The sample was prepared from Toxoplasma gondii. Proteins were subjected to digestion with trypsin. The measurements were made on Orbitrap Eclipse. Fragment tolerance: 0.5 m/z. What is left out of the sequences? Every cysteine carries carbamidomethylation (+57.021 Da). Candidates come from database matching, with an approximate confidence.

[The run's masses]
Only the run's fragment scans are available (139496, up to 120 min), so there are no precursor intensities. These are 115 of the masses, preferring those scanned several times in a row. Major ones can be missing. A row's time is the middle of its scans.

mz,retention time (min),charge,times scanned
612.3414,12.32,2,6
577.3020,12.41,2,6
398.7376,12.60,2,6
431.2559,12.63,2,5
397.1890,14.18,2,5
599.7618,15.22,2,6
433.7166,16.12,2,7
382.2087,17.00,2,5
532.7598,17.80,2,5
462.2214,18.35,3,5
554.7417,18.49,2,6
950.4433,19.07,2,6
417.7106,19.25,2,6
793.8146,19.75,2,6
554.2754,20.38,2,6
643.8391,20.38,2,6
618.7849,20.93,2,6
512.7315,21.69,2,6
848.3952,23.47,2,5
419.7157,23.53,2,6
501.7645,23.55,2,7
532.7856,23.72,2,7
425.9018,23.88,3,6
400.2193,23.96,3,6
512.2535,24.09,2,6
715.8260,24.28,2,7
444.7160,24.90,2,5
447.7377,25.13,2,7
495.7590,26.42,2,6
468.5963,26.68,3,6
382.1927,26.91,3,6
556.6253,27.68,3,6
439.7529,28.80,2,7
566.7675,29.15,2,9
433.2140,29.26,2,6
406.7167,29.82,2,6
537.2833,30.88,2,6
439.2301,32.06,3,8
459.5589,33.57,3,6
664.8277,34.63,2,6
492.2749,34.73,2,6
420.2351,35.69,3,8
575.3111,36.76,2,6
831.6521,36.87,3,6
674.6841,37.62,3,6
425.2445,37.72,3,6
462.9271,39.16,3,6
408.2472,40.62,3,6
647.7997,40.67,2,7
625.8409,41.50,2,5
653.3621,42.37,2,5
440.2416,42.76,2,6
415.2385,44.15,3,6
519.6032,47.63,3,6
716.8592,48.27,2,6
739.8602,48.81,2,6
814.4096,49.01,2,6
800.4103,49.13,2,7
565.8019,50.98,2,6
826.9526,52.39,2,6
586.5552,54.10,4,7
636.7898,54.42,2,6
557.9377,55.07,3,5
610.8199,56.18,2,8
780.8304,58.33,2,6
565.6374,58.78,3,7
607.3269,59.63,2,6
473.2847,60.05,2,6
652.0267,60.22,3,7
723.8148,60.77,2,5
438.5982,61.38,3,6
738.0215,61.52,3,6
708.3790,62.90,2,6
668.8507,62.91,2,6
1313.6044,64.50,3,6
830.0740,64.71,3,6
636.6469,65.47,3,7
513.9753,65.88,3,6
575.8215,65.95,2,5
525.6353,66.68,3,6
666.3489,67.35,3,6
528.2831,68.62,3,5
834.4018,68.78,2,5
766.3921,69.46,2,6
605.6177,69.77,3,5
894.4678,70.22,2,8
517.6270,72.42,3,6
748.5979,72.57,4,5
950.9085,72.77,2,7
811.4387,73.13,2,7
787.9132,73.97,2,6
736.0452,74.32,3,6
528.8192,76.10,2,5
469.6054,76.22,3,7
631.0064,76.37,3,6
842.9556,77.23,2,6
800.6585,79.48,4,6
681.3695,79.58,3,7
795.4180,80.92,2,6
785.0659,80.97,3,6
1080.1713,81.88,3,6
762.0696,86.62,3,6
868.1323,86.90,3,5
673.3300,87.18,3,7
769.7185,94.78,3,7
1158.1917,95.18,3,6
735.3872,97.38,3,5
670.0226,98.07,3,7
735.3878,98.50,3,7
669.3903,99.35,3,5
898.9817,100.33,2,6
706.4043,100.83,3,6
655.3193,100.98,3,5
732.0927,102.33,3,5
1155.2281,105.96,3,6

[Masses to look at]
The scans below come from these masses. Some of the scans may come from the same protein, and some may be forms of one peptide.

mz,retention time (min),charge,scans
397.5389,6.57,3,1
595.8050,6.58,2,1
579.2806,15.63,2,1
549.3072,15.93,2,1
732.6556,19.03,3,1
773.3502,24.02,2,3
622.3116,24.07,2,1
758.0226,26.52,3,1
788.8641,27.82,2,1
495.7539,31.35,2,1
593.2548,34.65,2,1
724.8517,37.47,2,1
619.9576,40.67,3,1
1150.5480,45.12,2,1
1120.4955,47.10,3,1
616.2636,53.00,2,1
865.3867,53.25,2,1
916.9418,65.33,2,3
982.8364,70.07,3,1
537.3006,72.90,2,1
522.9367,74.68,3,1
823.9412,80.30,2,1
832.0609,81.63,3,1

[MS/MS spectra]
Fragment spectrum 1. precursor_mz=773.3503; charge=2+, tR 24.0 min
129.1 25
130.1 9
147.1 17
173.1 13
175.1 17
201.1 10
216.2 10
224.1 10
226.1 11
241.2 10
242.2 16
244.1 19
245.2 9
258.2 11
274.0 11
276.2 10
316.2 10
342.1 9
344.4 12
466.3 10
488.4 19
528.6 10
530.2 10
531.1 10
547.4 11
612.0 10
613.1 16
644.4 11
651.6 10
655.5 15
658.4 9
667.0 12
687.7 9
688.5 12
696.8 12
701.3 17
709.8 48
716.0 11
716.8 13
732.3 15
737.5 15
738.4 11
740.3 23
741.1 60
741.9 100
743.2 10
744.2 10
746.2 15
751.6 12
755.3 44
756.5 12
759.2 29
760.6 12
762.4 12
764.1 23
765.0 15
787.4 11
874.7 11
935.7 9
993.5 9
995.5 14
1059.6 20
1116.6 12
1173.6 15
Fragment annotation:
| m/z | ion |
|---|---|
| 147.1 | y_1+ +K |
| 276.2 | y_2+ +E |
| 488.4 | y_4+ +PD |
| 1059.6 | y_9+ |
| 1116.6 | y_10+ +G |
| 1173.6 | y_11+ +G |
| 173.1 | b_2+ +AT |
| 129.1 | y_1-H2O+ |
| 258.2 | y_2-H2O+ |
| 242.2 | b_3-H2O+ |
Sequence: ATSLGGPTDEEPDEK, probability 0.99
From: Transmembrane protein (TGME49_305250, A0A125YZ47)

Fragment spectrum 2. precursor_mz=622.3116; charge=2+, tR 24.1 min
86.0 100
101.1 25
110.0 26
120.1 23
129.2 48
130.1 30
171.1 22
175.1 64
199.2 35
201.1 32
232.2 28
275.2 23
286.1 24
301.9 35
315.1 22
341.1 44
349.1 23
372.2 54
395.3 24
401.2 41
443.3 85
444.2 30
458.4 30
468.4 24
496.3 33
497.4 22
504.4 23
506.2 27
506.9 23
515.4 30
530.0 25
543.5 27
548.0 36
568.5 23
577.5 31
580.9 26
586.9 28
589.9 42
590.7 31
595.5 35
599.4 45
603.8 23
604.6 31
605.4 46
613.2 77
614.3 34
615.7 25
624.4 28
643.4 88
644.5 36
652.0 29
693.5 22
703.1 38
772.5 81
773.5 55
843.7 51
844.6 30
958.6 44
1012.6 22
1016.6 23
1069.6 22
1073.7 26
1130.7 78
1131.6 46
Fragment annotation:
| m/z | ion |
|---|---|
| 315.1 | y_3+ +PAK |
| 372.2 | y_4+ +G |
| 443.3 | y_5+ +A |
| 643.4 | y_7+ +TV |
| 772.5 | y_8+ +E |
| 843.7 | y_9+ +A |
| 958.6 | y_10+ +D |
| 1073.7 | y_11+ +D |
| 1130.7 | y_12+ +G |
| 171.1 | b_2+ +LG |
| 286.1 | b_3+ +D |
| 401.2 | b_4+ +D |
| 129.2 | y_1-H2O+ |
| 1069.6 | a_12+ |
| 613.2 | precursor-H2O++ |
| 444.2 | y_5+ isotope |
| 644.5 | y_7+ isotope |
| 844.6 | y_9+ isotope |
| 1131.6 | y_12+ isotope |
Sequence: LGDDAETVAGPAK, probability 0.99
From: DNA-directed RNA polymerase I subunit RPA12 (RPA12, A0A125YPE6)

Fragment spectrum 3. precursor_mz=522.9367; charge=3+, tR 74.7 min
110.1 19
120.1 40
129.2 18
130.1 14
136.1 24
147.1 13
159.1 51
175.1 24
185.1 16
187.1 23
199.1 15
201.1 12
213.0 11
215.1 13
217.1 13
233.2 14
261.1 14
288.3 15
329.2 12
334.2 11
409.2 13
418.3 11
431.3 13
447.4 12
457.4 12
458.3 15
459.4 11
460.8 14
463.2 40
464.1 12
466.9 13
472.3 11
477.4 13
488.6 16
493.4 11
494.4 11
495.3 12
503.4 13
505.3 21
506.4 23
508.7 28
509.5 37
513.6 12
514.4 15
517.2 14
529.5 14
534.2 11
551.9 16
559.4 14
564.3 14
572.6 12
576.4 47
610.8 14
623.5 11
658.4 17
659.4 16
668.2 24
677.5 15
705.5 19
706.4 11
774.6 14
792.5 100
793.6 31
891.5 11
Fragment annotation:
| m/z | ion |
|---|---|
| 175.1 | y_1+ +R |
| 463.2 | y_3+ +CQ |
| 576.4 | y_4+ +L |
| 705.5 | y_5+ +E |
| 792.5 | y_6+ +S |
| 891.5 | y_7+ +V |
| 187.1 | b_2+ +SV |
| 334.2 | b_3+ +F |
| 447.4 | b_4+ +L |
| 159.1 | a_2+ |
| 517.2 | precursor-H2O+++ |
| 120.1 | F immonium |
| 464.1 | y_3+ isotope |
| 793.6 | y_6+ isotope |
Sequence: SVFLQTVSELCQR, probability 0.99
From: RAP domain-containing protein (TGME49_214750, S8G4E7)

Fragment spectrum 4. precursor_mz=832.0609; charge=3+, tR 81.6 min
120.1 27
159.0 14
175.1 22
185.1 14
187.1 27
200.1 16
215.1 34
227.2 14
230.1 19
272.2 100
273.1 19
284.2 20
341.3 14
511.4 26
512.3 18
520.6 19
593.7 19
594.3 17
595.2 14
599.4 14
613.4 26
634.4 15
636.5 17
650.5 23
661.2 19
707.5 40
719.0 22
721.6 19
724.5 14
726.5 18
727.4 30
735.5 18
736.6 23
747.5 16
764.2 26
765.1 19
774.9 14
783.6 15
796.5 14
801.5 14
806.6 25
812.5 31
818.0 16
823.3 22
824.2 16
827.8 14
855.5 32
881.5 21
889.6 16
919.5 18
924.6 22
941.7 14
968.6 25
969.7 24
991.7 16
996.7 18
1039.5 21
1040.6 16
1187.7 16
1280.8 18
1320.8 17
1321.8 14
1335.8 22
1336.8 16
Fragment annotation:
| m/z | ion |
|---|---|
| 175.1 | y_1+ +R |
| 272.2 | y_2+ +P |
| 613.4 | y_5+ +PED |
| 727.4 | y_6+ +N |
| 855.5 | y_7+ +Q |
| 968.6 | y_8+ +I |
| 881.5 | b_7+ |
| 1039.5 | b_9+ +TG |
| 650.5 | b_11++ +FL |
| 707.5 | b_12++ +N |
| 764.2 | b_13++ +I |
| 941.7 | b_16++ +IQN |
| 120.1 | F immonium |
| 1040.6 | b_9+ isotope |
Sequence: HHNEDTFTGFLNIIQNPEDPR, probability 0.99
From: RAP domain-containing protein (TGME49_214750, S8G4E7)

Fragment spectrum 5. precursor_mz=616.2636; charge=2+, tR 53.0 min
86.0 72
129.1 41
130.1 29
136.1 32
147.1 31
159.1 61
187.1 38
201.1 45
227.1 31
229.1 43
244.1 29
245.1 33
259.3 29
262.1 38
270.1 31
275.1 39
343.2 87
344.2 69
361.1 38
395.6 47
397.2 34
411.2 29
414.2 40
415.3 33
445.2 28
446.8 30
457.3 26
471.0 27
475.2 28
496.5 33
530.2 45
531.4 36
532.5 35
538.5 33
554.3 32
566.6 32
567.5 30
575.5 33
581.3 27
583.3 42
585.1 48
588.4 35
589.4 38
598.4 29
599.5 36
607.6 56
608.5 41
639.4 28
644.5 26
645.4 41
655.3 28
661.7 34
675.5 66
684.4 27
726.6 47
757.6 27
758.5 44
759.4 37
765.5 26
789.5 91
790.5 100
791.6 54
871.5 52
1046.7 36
Fragment annotation: no ion series assigned
Sequence: none found

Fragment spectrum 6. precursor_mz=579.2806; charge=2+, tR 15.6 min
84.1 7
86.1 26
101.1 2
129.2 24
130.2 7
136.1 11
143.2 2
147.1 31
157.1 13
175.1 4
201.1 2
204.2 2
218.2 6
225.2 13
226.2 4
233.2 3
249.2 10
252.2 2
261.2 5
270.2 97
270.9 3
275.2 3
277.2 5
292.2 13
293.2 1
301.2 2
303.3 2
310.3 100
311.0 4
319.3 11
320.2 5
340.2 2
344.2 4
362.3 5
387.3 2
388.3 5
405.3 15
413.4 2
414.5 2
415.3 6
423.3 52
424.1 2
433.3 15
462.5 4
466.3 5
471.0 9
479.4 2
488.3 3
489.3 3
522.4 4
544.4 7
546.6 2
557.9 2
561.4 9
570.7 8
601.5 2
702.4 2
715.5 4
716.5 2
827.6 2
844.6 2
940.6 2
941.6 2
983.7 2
Fragment annotation: no ion series assigned
Sequence: unknown

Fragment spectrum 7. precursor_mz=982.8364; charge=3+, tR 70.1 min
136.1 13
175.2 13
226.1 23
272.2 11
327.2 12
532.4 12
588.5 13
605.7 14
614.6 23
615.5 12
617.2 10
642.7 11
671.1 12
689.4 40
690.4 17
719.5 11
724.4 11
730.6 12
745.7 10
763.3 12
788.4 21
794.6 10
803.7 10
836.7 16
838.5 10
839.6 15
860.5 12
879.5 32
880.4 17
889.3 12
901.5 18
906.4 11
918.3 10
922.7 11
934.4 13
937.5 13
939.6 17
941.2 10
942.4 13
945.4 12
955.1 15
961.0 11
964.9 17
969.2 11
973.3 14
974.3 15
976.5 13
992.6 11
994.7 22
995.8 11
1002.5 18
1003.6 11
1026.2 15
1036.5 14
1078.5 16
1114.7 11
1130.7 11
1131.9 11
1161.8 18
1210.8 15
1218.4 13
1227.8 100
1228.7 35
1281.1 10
Fragment annotation:
| m/z | ion |
|---|---|
| 175.2 | y_1+ +R |
| 588.5 | y_6+ |
| 689.4 | y_7+ +T |
| 788.4 | y_8+ +V |
| 901.5 | y_9+ +L |
| 1002.5 | y_10+ +T |
| 1130.7 | y_11+ +Q |
| 1227.8 | y_12+ +P |
| 614.6 | y_12++ |
| 671.1 | y_13++ +L |
| 839.6 | y_16++ +SYS |
| 836.7 | b_9+ |
| 994.7 | b_11+ +SA |
| 860.5 | b_18++ |
| 973.3 | b_20++ +PQ |
| 272.2 | y_3-NH3+ |
| 976.5 | b_11-H2O+ |
| 136.1 | Y immonium |
| 690.4 | y_7+ isotope |
| 995.8 | b_11+ isotope |
| 1003.6 | y_10+ isotope |
| 1228.7 | y_12+ isotope |
Sequence: SLGVGSHVVSASTSSYSLPQTLVTNNAGGR, probability 0.90
From: Pentatricopeptide repeat domain-containing protein (TGME49_252210, S8FAS9)

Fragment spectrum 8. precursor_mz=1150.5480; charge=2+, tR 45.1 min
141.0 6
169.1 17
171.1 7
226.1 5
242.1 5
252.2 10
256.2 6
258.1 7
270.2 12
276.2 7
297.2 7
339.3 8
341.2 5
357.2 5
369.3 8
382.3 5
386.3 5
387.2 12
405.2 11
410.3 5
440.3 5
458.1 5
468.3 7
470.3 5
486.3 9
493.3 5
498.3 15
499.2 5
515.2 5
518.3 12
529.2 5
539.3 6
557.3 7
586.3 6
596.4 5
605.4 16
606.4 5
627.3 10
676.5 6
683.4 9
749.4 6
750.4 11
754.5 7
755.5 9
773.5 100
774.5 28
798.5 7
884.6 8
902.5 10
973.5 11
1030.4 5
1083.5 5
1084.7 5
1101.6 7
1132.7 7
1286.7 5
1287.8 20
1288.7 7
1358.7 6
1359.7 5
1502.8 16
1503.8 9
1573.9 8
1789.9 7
Fragment annotation:
| m/z | ion |
|---|---|
| 276.2 | y_2+ +EK |
| 405.2 | y_3+ +E |
| 518.3 | y_4+ +L |
| 605.4 | y_5+ +S |
| 676.5 | y_6+ +A |
| 773.5 | y_7+ +P |
| 902.5 | y_8+ +E |
| 973.5 | y_9+ +A |
| 1101.6 | y_10+ +Q |
| 1287.8 | y_12+ +GE |
| 1358.7 | y_13+ +A |
| 1502.8 | y_15+ +GS |
| 1573.9 | y_16+ +A |
| 1789.9 | y_18+ +SE |
| 171.1 | b_2+ +LG |
| 242.1 | b_3+ +A |
| 339.3 | b_4+ +P |
| 410.3 | b_5+ +A |
| 798.5 | b_9+ |
| 258.1 | y_2-H2O+ |
| 387.2 | y_3-H2O+ |
| 755.5 | y_7-H2O+ |
| 884.6 | y_8-H2O+ |
| 1084.7 | y_10-NH3+ |
| 493.3 | b_6-H2O+ |
| 382.3 | a_5+ |
| 606.4 | y_5+ isotope |
| 774.5 | y_7+ isotope |
| 1288.7 | y_12+ isotope |
| 1359.7 | y_13+ isotope |
| 1503.8 | y_15+ isotope |
Sequence: LGAPATSEAGSAGEQAEPASLEEK, probability 0.99
From: RAP domain-containing protein (TGME49_214750, S8G4E7)

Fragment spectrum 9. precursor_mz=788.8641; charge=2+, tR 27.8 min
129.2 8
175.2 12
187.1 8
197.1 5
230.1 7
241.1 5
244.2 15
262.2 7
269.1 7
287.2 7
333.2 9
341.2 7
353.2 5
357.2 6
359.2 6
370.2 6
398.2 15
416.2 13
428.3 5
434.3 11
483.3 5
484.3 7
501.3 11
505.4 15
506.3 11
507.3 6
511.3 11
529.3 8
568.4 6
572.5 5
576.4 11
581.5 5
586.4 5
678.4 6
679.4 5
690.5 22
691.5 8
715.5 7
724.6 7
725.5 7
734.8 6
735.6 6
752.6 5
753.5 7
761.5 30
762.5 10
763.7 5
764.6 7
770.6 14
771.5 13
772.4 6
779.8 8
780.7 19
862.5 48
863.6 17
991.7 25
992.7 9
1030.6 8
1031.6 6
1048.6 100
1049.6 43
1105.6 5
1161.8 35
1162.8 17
Fragment annotation:
| m/z | ion |
|---|---|
| 175.2 | y_1+ +R |
| 262.2 | y_2+ +S |
| 333.2 | y_3+ +A |
| 434.3 | y_4+ +T |
| 505.4 | y_5+ +A |
| 576.4 | y_6+ +A |
| 690.5 | y_7+ +N |
| 761.5 | y_8+ +A |
| 862.5 | y_9+ +T |
| 991.7 | y_10+ +E |
| 1048.6 | y_11+ +G |
| 1161.8 | y_12+ +L |
| 581.5 | y_12++ |
| 230.1 | b_3+ +GDG |
| 287.2 | b_4+ +G |
| 416.2 | b_5+ +E |
| 529.3 | b_6+ +L |
| 586.4 | b_7+ +G |
| 715.5 | b_8+ +E |
| 244.2 | y_2-H2O+ |
| 1030.6 | y_11-H2O+ |
| 269.1 | b_4-H2O+ |
| 398.2 | b_5-H2O+ |
| 511.3 | b_6-H2O+ |
| 568.4 | b_7-H2O+ |
| 501.3 | a_6+ |
| 691.5 | y_7+ isotope |
| 762.5 | y_8+ isotope |
| 863.6 | y_9+ isotope |
| 992.7 | y_10+ isotope |
| 1049.6 | y_11+ isotope |
| 1162.8 | y_12+ isotope |
Sequence: GDGGELGETANAATASR, probability 0.99
From: DNA-directed RNA polymerase I subunit RPA12 (RPA12, A0A125YPE6)

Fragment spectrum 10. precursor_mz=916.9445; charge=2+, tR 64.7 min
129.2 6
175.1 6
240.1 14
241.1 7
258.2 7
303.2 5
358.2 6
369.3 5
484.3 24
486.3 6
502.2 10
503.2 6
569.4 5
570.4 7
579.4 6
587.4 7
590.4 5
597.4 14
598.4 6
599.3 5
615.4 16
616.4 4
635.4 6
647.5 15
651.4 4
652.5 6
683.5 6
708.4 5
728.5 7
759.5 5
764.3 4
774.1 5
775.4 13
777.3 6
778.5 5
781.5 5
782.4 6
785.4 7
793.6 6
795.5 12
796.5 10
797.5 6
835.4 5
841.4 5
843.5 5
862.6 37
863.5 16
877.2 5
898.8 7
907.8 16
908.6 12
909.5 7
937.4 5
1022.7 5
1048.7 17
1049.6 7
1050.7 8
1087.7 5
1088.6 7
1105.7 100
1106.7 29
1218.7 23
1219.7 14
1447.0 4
Fragment annotation:
| m/z | ion |
|---|---|
| 175.1 | y_1+ +R |
| 303.2 | y_2+ +Q |
| 590.4 | y_5+ +SSI |
| 647.5 | y_6+ +G |
| 775.4 | y_7+ +Q |
| 862.6 | y_8+ +S |
| 1048.7 | y_9+ +W |
| 1105.7 | y_10+ +G |
| 1218.7 | y_11+ +I |
| 1447.0 | y_13+ +DL |
| 258.2 | b_2+ +EQ |
| 502.2 | b_4+ +ED |
| 615.4 | b_5+ +L |
| 728.5 | b_6+ +I |
| 785.4 | b_7+ +G |
| 486.3 | y_4-NH3+ |
| 1087.7 | y_10-H2O+ |
| 1088.6 | y_10-NH3+ |
| 240.1 | b_2-H2O+ |
| 369.3 | b_3-H2O+ |
| 484.3 | b_4-H2O+ |
| 597.4 | b_5-H2O+ |
| 587.4 | a_5+ |
| 907.8 | precursor-H2O++ |
| 616.4 | b_5+ isotope |
| 863.5 | y_8+ isotope |
| 1049.6 | y_9+ isotope |
| 1106.7 | y_10+ isotope |
| 1219.7 | y_11+ isotope |
Sequence: EQEDLIGWSQGSSIQR, probability 0.99
From: 40S ribosomal protein S4, putative (TGME49_209430, A0A125YJC0)

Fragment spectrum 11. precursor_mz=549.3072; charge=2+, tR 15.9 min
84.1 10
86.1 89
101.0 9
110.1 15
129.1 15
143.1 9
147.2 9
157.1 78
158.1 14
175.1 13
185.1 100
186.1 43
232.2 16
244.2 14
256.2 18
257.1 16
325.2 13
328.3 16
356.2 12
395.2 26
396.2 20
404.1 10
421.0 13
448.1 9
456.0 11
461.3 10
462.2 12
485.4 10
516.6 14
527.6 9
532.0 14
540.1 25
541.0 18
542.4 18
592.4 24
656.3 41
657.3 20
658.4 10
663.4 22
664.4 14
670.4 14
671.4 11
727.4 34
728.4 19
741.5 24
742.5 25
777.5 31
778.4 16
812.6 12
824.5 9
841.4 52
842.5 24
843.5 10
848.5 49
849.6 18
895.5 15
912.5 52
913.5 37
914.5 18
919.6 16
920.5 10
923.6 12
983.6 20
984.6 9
Fragment annotation:
| m/z | ion |
|---|---|
| 175.1 | y_1+ +R |
| 727.4 | y_6+ |
| 842.5 | y_7+ +D |
| 913.5 | y_8+ +A |
| 984.6 | y_9+ +A |
| 185.1 | b_2+ +IA |
| 256.2 | b_3+ +A |
| 923.6 | b_9+ |
| 325.2 | y_3-H2O+ |
| 157.1 | a_2+ |
| 824.5 | y_7-H2O+ or a_8+ |
| 895.5 | y_8-H2O+ or a_9+ |
| 728.4 | y_6+ isotope |
| 843.5 | y_7+ isotope |
| 914.5 | y_8+ isotope |
Sequence: IAADIDRPAR, probability 0.40
From: RAP domain-containing protein (TGME49_214750, S8G4E7), if the peptide is right

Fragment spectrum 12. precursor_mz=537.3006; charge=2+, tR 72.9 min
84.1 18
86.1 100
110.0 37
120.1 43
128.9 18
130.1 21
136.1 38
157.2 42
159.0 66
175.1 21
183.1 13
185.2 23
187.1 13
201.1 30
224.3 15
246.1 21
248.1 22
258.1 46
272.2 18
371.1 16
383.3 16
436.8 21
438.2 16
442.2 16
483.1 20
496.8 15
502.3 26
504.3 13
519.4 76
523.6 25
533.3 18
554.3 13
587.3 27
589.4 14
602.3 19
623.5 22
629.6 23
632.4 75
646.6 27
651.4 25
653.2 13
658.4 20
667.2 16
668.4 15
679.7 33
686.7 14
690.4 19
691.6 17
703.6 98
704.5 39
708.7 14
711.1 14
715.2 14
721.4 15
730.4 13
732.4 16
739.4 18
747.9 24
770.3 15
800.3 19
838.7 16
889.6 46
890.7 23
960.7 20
Fragment annotation:
| m/z | ion |
|---|---|
| 175.1 | y_1+ +R |
| 519.4 | y_4+ +CAL |
| 632.4 | y_5+ +I |
| 703.6 | y_6+ +A |
| 889.6 | y_7+ +W |
| 960.7 | y_8+ +A |
| 185.2 | b_2+ +LA |
| 371.1 | b_3+ +W |
| 157.2 | a_2+ or y_1-H2O+ |
| 159.0 | W immonium |
| 704.5 | y_6+ isotope |
| 890.7 | y_7+ isotope |
Sequence: LAWAICALR, probability 0.99
From: RAP domain-containing protein (TGME49_214750, S8G4E7)

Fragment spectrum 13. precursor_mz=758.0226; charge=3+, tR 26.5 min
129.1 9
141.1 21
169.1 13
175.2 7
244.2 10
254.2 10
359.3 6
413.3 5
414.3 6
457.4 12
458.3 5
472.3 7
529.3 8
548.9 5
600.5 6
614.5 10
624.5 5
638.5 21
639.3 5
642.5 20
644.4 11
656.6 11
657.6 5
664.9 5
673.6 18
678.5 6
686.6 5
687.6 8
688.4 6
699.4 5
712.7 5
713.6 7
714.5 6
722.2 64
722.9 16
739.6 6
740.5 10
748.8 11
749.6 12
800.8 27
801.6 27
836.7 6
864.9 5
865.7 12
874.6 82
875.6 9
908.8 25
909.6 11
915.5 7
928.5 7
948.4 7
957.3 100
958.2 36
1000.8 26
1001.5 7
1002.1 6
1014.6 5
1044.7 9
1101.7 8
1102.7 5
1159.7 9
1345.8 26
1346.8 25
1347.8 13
Fragment annotation:
| m/z | ion |
|---|---|
| 175.2 | y_1+ +R |
| 800.8 | y_14++ |
| 836.7 | y_15++ +A |
| 864.9 | y_16++ +G |
| 908.8 | y_17++ +S |
| 957.3 | y_18++ +P |
| 638.5 | y_18+++ |
| 359.3 | b_4+ |
| 141.1 | b_2-H2O+ |
| 244.2 | a_3+ |
| 254.2 | b_3-H2O+ or y_2-H2O+ |
| 1000.8 | y_19++ or b_20++ |
Sequence: ASLSPSGAPEASEREDESAQPR at M+1, probability 0.85
From: DNA-directed RNA polymerase I subunit RPA12 (RPA12, A0A125YPE6)

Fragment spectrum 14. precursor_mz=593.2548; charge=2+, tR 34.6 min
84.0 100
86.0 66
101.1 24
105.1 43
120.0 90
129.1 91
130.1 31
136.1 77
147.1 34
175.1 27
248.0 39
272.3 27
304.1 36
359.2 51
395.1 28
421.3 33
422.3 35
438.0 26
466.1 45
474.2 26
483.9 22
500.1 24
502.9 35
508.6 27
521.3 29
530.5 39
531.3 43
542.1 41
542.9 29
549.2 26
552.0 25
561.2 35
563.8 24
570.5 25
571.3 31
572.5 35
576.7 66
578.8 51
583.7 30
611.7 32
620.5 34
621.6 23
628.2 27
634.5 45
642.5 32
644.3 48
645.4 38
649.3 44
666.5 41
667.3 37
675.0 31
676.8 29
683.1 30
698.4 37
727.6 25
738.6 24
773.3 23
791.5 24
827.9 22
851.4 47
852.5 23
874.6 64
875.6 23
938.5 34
Fragment annotation:
| m/z | ion |
|---|---|
| 175.1 | y_1+ +R |
| 272.3 | y_2+ +P |
| 359.2 | y_3+ +S |
| 474.2 | y_4+ +D |
| 531.3 | y_5+ +G |
| 644.3 | y_6+ +L |
| 791.5 | y_7+ +M[Oxidation] |
| 938.5 | y_8+ +F |
| 248.0 | b_2+ +SC |
| 395.1 | b_3+ +F |
| 542.1 | b_4+ +M[Oxidation] |
| 773.3 | y_7-H2O+ |
| 86.0 | L/I immonium |
| 120.0 | F immonium |
Sequence: SCFM[Oxidation]LGDSPR, probability 0.99
From: RING-type E3 ubiquitin transferase (TGME49_261450, S8GLX9)

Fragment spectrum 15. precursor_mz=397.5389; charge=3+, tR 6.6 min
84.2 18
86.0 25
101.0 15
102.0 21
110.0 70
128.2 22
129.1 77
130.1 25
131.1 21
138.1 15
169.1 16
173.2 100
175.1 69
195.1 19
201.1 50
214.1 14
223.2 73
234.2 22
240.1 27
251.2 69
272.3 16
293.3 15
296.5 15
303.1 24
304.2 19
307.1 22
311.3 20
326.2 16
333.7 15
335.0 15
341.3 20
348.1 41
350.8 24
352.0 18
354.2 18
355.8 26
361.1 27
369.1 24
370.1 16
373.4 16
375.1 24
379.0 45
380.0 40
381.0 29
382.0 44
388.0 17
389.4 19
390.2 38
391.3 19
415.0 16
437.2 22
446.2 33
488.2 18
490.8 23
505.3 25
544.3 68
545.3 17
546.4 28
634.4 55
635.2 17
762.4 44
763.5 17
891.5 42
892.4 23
Fragment annotation:
| m/z | ion |
|---|---|
| 175.1 | y_1+ +R |
| 390.2 | y_3+ +SQ |
| 505.3 | y_4+ +D |
| 634.4 | y_5+ +E |
| 762.4 | y_6+ +K |
| 382.0 | y_6++ |
| 891.5 | y_7+ +E |
| 446.2 | y_7++ |
| 546.4 | y_9++ +TV |
| 201.1 | b_2+ +VT |
| 488.2 | y_4-NH3+ |
| 173.2 | a_2+ |
| 272.3 | a_3+ |
| 763.5 | y_6+ isotope |
| 892.4 | y_7+ isotope |
Sequence: VTVEKEDSQR, probability 0.99
From: RAP domain-containing protein (TGME49_214750, S8G4E7)

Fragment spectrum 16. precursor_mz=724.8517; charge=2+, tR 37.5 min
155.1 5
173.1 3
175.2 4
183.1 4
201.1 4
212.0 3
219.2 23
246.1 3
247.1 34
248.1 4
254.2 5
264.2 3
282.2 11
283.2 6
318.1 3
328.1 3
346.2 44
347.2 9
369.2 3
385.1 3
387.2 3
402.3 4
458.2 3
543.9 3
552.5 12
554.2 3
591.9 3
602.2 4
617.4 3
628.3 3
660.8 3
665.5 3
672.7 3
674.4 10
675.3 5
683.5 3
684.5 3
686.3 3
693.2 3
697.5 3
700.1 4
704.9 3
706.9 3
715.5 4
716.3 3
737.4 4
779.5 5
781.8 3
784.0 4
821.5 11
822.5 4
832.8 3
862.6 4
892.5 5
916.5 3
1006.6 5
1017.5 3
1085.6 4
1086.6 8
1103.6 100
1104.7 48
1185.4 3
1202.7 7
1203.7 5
Fragment annotation:
| m/z | ion |
|---|---|
| 175.2 | y_1+ +R |
| 617.4 | y_5+ |
| 674.4 | y_6+ +G |
| 821.5 | y_7+ +F |
| 892.5 | y_8+ +A |
| 1006.6 | y_9+ +N |
| 1103.6 | y_10+ +P |
| 552.5 | y_10++ |
| 1202.7 | y_11+ +V |
| 247.1 | b_2+ +M[Oxidation]V |
| 346.2 | b_3+ +V |
| 1203.7 | b_11+ |
| 1085.6 | y_10-H2O+ |
| 1086.6 | y_10-NH3+ |
| 219.2 | a_2+ |
| 675.3 | y_6+ isotope |
| 822.5 | y_7+ isotope |
| 1104.7 | y_10+ isotope |
Sequence: M[Oxidation]VVPNAFGQNEAR, probability 0.99
From: RAP domain-containing protein (TGME49_214750, S8G4E7)

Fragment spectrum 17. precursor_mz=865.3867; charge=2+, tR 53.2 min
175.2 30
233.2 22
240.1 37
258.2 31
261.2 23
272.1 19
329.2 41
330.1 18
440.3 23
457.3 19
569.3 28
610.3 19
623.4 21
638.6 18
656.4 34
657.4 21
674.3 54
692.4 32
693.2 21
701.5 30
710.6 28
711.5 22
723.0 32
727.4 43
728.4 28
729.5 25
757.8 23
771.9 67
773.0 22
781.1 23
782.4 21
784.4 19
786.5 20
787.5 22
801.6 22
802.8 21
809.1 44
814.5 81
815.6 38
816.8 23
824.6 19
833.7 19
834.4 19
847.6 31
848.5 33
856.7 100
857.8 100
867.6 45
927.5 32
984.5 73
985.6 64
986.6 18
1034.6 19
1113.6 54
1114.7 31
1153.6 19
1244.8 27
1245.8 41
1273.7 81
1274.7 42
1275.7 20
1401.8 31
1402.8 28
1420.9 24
Fragment annotation:
| m/z | ion |
|---|---|
| 175.2 | y_1+ +R |
| 569.3 | y_4+ +SFC |
| 656.4 | y_5+ +S |
| 727.4 | y_6+ +A |
| 814.5 | y_7+ +S |
| 927.5 | y_8+ +L |
| 984.5 | y_9+ +G |
| 1113.6 | y_10+ +E |
| 1273.7 | y_11+ +C |
| 1401.8 | y_12+ +Q |
| 701.5 | y_12++ |
| 258.2 | b_3+ +GSL |
| 329.2 | b_4+ +A |
| 457.3 | b_5+ +Q |
| 784.4 | y_14-H2O++ |
| 440.3 | b_5-NH3+ |
| 786.5 | b_8-NH3+ |
| 856.7 | precursor-H2O++ |
| 815.6 | y_7+ isotope |
| 1114.7 | y_10+ isotope |
| 1274.7 | y_11+ isotope |
| 1402.8 | y_12+ isotope |
Sequence: GSLAQCEGLSASSFCR, probability 0.99
From: 40S ribosomal protein S4, putative (TGME49_209430, A0A125YJC0)

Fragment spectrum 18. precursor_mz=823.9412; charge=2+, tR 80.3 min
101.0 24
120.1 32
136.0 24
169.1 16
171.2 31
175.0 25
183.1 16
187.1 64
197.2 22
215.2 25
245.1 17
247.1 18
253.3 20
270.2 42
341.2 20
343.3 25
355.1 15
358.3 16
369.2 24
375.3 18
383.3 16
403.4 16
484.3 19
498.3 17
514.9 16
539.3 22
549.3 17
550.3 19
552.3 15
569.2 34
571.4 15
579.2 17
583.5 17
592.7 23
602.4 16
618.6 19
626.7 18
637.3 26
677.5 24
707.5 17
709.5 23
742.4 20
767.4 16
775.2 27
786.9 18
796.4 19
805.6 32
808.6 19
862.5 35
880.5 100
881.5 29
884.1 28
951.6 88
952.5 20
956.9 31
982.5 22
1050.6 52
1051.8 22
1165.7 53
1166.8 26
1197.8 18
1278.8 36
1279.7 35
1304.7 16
Fragment annotation:
| m/z | ion |
|---|---|
| 175.0 | y_1+ +R |
| 569.2 | y_5+ |
| 880.5 | y_8+ +PVD |
| 951.6 | y_9+ +A |
| 1050.6 | y_10+ +V |
| 1165.7 | y_11+ +D |
| 583.5 | y_11++ |
| 1278.8 | y_12+ +L |
| 171.2 | b_2+ +GL |
| 270.2 | b_3+ +V |
| 369.2 | b_4+ +V |
| 767.4 | b_8+ |
| 552.3 | y_5-NH3+ |
| 341.2 | a_4+ |
| 136.0 | Y immonium |
| 881.5 | y_8+ isotope |
| 952.5 | y_9+ isotope |
| 1051.8 | y_10+ isotope |
| 1166.8 | y_11+ isotope |
| 1279.7 | y_12+ isotope |
Sequence: GLVVLDVAPVDYSGSR, probability 0.99
From: Hydrolase, alpha/beta fold family protein (TGME49_240830, S8FAI2)

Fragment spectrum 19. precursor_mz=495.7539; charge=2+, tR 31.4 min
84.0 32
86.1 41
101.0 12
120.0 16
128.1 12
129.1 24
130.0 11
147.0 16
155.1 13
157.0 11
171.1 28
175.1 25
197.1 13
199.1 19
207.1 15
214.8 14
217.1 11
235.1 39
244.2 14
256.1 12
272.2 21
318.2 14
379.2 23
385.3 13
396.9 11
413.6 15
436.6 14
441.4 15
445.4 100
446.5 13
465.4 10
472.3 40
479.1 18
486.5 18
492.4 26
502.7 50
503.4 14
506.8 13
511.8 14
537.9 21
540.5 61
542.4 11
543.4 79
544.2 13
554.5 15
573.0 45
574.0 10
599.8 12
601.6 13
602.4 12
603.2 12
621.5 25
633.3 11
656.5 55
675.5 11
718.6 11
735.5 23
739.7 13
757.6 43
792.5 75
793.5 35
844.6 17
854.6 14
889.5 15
Fragment annotation:
| m/z | ion |
|---|---|
| 175.1 | y_1+ +R |
| 379.2 | y_3+ +GF |
| 492.4 | y_4+ +L |
| 621.5 | y_5+ +E |
| 735.5 | y_6+ +N |
| 792.5 | y_7+ +G |
| 396.9 | y_7++ |
| 889.5 | y_8+ +P |
| 445.4 | y_8++ |
| 199.1 | b_2+ +TP |
| 256.1 | b_3+ +G |
| 171.1 | a_2+ |
| 86.1 | L/I immonium |
| 120.0 | F immonium |
| 793.5 | y_7+ isotope |
Sequence: TPGNELGFR, probability 0.99
From: RAP domain-containing protein (TGME49_214750, S8G4E7)

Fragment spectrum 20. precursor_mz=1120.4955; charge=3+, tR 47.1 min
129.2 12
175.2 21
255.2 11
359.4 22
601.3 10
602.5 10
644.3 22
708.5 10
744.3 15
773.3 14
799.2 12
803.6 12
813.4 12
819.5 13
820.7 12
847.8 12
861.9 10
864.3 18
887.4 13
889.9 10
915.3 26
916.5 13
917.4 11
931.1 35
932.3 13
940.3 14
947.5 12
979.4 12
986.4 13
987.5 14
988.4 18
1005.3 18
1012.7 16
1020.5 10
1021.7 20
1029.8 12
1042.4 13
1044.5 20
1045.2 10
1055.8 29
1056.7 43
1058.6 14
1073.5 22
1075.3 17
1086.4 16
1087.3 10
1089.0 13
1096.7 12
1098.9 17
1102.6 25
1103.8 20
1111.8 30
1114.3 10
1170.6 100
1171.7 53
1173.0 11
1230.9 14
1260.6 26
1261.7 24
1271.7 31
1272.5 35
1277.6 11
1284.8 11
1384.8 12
Fragment annotation:
| m/z | ion |
|---|---|
| 175.2 | y_1+ +R |
| 359.4 | y_3+ +SP |
| 915.3 | y_9+ |
| 986.4 | y_10+ +A |
| 1073.5 | y_11+ +S |
| 1170.6 | y_12+ +P |
| 1271.7 | y_13+ +T |
| 1384.8 | y_14+ +L |
| 887.4 | b_8+ |
| 1260.6 | b_11+ +EED |
| 931.1 | b_17++ |
| 987.5 | b_18++ +L |
| 255.2 | y_2-NH3+ or b_2-NH3+ |
| 1029.8 | y_30+++ or b_30+++ |
| 916.5 | y_9+ isotope |
| 1261.7 | b_11+ isotope |
Sequence: DRGEQGEDEEDKDNAGDLLTPSAPSEAGDSPR at M+2, probability 0.90
From: RING-type E3 ubiquitin transferase (TGME49_261450, S8GLX9)

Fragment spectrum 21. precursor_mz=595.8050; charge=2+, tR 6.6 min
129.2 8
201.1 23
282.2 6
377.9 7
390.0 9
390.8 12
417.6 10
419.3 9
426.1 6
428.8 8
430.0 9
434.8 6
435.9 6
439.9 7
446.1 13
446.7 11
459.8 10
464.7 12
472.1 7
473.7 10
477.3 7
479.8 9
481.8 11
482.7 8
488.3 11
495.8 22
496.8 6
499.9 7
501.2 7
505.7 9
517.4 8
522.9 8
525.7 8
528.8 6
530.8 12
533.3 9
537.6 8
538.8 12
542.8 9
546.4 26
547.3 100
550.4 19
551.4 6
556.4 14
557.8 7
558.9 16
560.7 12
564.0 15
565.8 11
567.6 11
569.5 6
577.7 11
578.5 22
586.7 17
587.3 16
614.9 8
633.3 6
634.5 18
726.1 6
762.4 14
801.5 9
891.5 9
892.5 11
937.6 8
The same neutral mass as scan 15, at another charge and at about the same time. Recurring here: that scan's b_2+, y_3+, y_5+, y_6+, y_7+ and y_9++.
Fragment annotation:
| m/z | ion |
|---|---|
| 390.0 | y_3+ +SQR |
| 634.5 | y_5+ +ED |
| 762.4 | y_6+ +K |
| 891.5 | y_7+ +E |
| 495.8 | y_8++ +V |
| 546.4 | y_9++ +T |
| 201.1 | b_2+ +VT |
| 801.5 | b_7+ |
| 488.3 | y_4-NH3+ |
| 282.2 | b_3-H2O+ |
Sequence: VTVEKEDSQR, probability 0.99
From: RAP domain-containing protein (TGME49_214750, S8G4E7)

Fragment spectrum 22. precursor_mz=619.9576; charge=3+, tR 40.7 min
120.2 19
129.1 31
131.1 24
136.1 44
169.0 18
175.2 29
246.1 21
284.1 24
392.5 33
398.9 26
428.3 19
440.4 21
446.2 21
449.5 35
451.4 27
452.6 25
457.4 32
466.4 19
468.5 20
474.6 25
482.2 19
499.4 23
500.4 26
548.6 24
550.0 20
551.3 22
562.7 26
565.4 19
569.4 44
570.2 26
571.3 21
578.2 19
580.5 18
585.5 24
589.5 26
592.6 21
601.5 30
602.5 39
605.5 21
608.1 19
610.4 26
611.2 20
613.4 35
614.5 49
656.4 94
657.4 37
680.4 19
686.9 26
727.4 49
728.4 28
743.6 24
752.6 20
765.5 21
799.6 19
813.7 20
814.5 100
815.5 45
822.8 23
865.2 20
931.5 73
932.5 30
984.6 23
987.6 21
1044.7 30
Relative to scan 17, this peptide measures about 128.09 Da heavier. Recurring here: scan 17's y_1+, y_4+, y_5+, y_6+, y_7+ and y_9+. Moved by the same mass: scan 17's b_4+ to 457.4 (b_5+ here), b_5+ to 585.5 (b_6+ here).
Fragment annotation:
| m/z | ion |
|---|---|
| 175.2 | y_1+ +R |
| 482.2 | y_3+ +FC |
| 569.4 | y_4+ +S |
| 656.4 | y_5+ +S |
| 727.4 | y_6+ +A |
| 814.5 | y_7+ +S |
| 984.6 | y_9+ +GL |
| 457.4 | b_5+ |
| 585.5 | b_6+ +Q |
| 931.5 | b_9+ +CEG |
| 466.4 | b_9++ |
| 1044.7 | b_10+ +L |
| 440.4 | b_5-NH3+ |
| 120.2 | F immonium |
| 657.4 | y_5+ isotope |
| 815.5 | y_7+ isotope |
| 932.5 | b_9+ isotope |
Sequence: KGSLAQCEGLSASSFCR, probability 0.99
From: 40S ribosomal protein S4, putative (TGME49_209430, A0A125YJC0)

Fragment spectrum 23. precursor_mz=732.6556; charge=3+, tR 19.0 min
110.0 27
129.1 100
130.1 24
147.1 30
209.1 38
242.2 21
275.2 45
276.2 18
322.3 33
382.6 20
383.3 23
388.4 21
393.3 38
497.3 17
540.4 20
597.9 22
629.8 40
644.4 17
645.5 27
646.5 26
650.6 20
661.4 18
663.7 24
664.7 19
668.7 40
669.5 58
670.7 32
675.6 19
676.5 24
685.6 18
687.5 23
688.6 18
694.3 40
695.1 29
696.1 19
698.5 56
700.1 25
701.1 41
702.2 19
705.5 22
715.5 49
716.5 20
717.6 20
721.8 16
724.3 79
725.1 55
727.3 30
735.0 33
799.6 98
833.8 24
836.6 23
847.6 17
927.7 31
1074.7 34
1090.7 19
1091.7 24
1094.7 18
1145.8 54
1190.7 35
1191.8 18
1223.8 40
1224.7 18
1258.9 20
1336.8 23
Fragment annotation: no ion series assigned
Sequence: unknown

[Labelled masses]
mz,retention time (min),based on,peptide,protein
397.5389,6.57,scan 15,VTVEKEDSQR,RAP domain-containing protein (S8G4E7)
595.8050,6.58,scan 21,VTVEKEDSQR,RAP domain-containing protein (S8G4E7)
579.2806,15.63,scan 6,unassigned,-
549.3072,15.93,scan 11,IAADIDRPAR (only a guess),"RAP domain-containing protein (S8G4E7), if the peptide is right"
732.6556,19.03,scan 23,unassigned,-
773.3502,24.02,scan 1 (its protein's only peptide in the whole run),ATSLGGPTDEEPDEK,Transmembrane protein (A0A125YZ47) (rests on one peptide)
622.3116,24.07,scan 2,LGDDAETVAGPAK,RPA12
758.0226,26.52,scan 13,ASLSPSGAPEASEREDESAQPR at M+1,RPA12
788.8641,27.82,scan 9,GDGGELGETANAATASR,RPA12
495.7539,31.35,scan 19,TPGNELGFR,RAP domain-containing protein (S8G4E7)
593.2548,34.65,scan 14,SCFM[Oxidation]LGDSPR,RING-type E3 ubiquitin transferase (S8GLX9)
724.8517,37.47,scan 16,M[Oxidation]VVPNAFGQNEAR,RAP domain-containing protein (S8G4E7)
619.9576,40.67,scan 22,KGSLAQCEGLSASSFCR,"40S ribosomal protein S4, putative (A0A125YJC0)"
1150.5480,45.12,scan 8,LGAPATSEAGSAGEQAEPASLEEK,RAP domain-containing protein (S8G4E7)
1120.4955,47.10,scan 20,DRGEQGEDEEDKDNAGDLLTPSAPSEAGDSPR at M+2,RING-type E3 ubiquitin transferase (S8GLX9)
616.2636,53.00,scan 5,unassigned,-
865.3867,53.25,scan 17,GSLAQCEGLSASSFCR,"40S ribosomal protein S4, putative (A0A125YJC0)"
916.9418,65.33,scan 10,EQEDLIGWSQGSSIQR,"40S ribosomal protein S4, putative (A0A125YJC0)"
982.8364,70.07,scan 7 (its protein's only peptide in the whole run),SLGVGSHVVSASTSSYSLPQTLVTNNAGGR,Pentatricopeptide repeat domain-containing protein (S8FAS9) (rests on one peptide)
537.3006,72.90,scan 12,LAWAICALR,RAP domain-containing protein (S8G4E7)
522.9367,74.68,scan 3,SVFLQTVSELCQR,RAP domain-containing protein (S8G4E7)
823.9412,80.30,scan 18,GLVVLDVAPVDYSGSR,"Hydrolase, alpha/beta fold family protein (S8FAI2)"
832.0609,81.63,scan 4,HHNEDTFTGFLNIIQNPEDPR,RAP domain-containing protein (S8G4E7)

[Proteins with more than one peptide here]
- Scans 2, 9 and 13: 3 peptides of DNA-directed RNA polymerase I subunit RPA12 (RPA12, A0A125YPE6). These scans cover residues 70-82, 93-114 and 230-246 of its 348 residues.
- Scans 3, 4, 8, 12, 15, 16, 19 and 21: 7 peptides of RAP domain-containing protein (TGME49_214750, S8G4E7). These scans cover residues 411-434, 610-618, 620-629, 669-694, 829-837 and 1053-1073 of its 1108 residues. Scan 11 may belong here too.
- Scans 10, 17 and 22: 3 peptides of 40S ribosomal protein S4, putative (TGME49_209430, A0A125YJC0). These scans cover residues 90-106 and 151-166 of its 183 residues.
- Scans 14 and 20: 2 peptides of RING-type E3 ubiquitin transferase (TGME49_261450, S8GLX9). These scans cover residues 343-374 and 687-696 of its 1111 residues.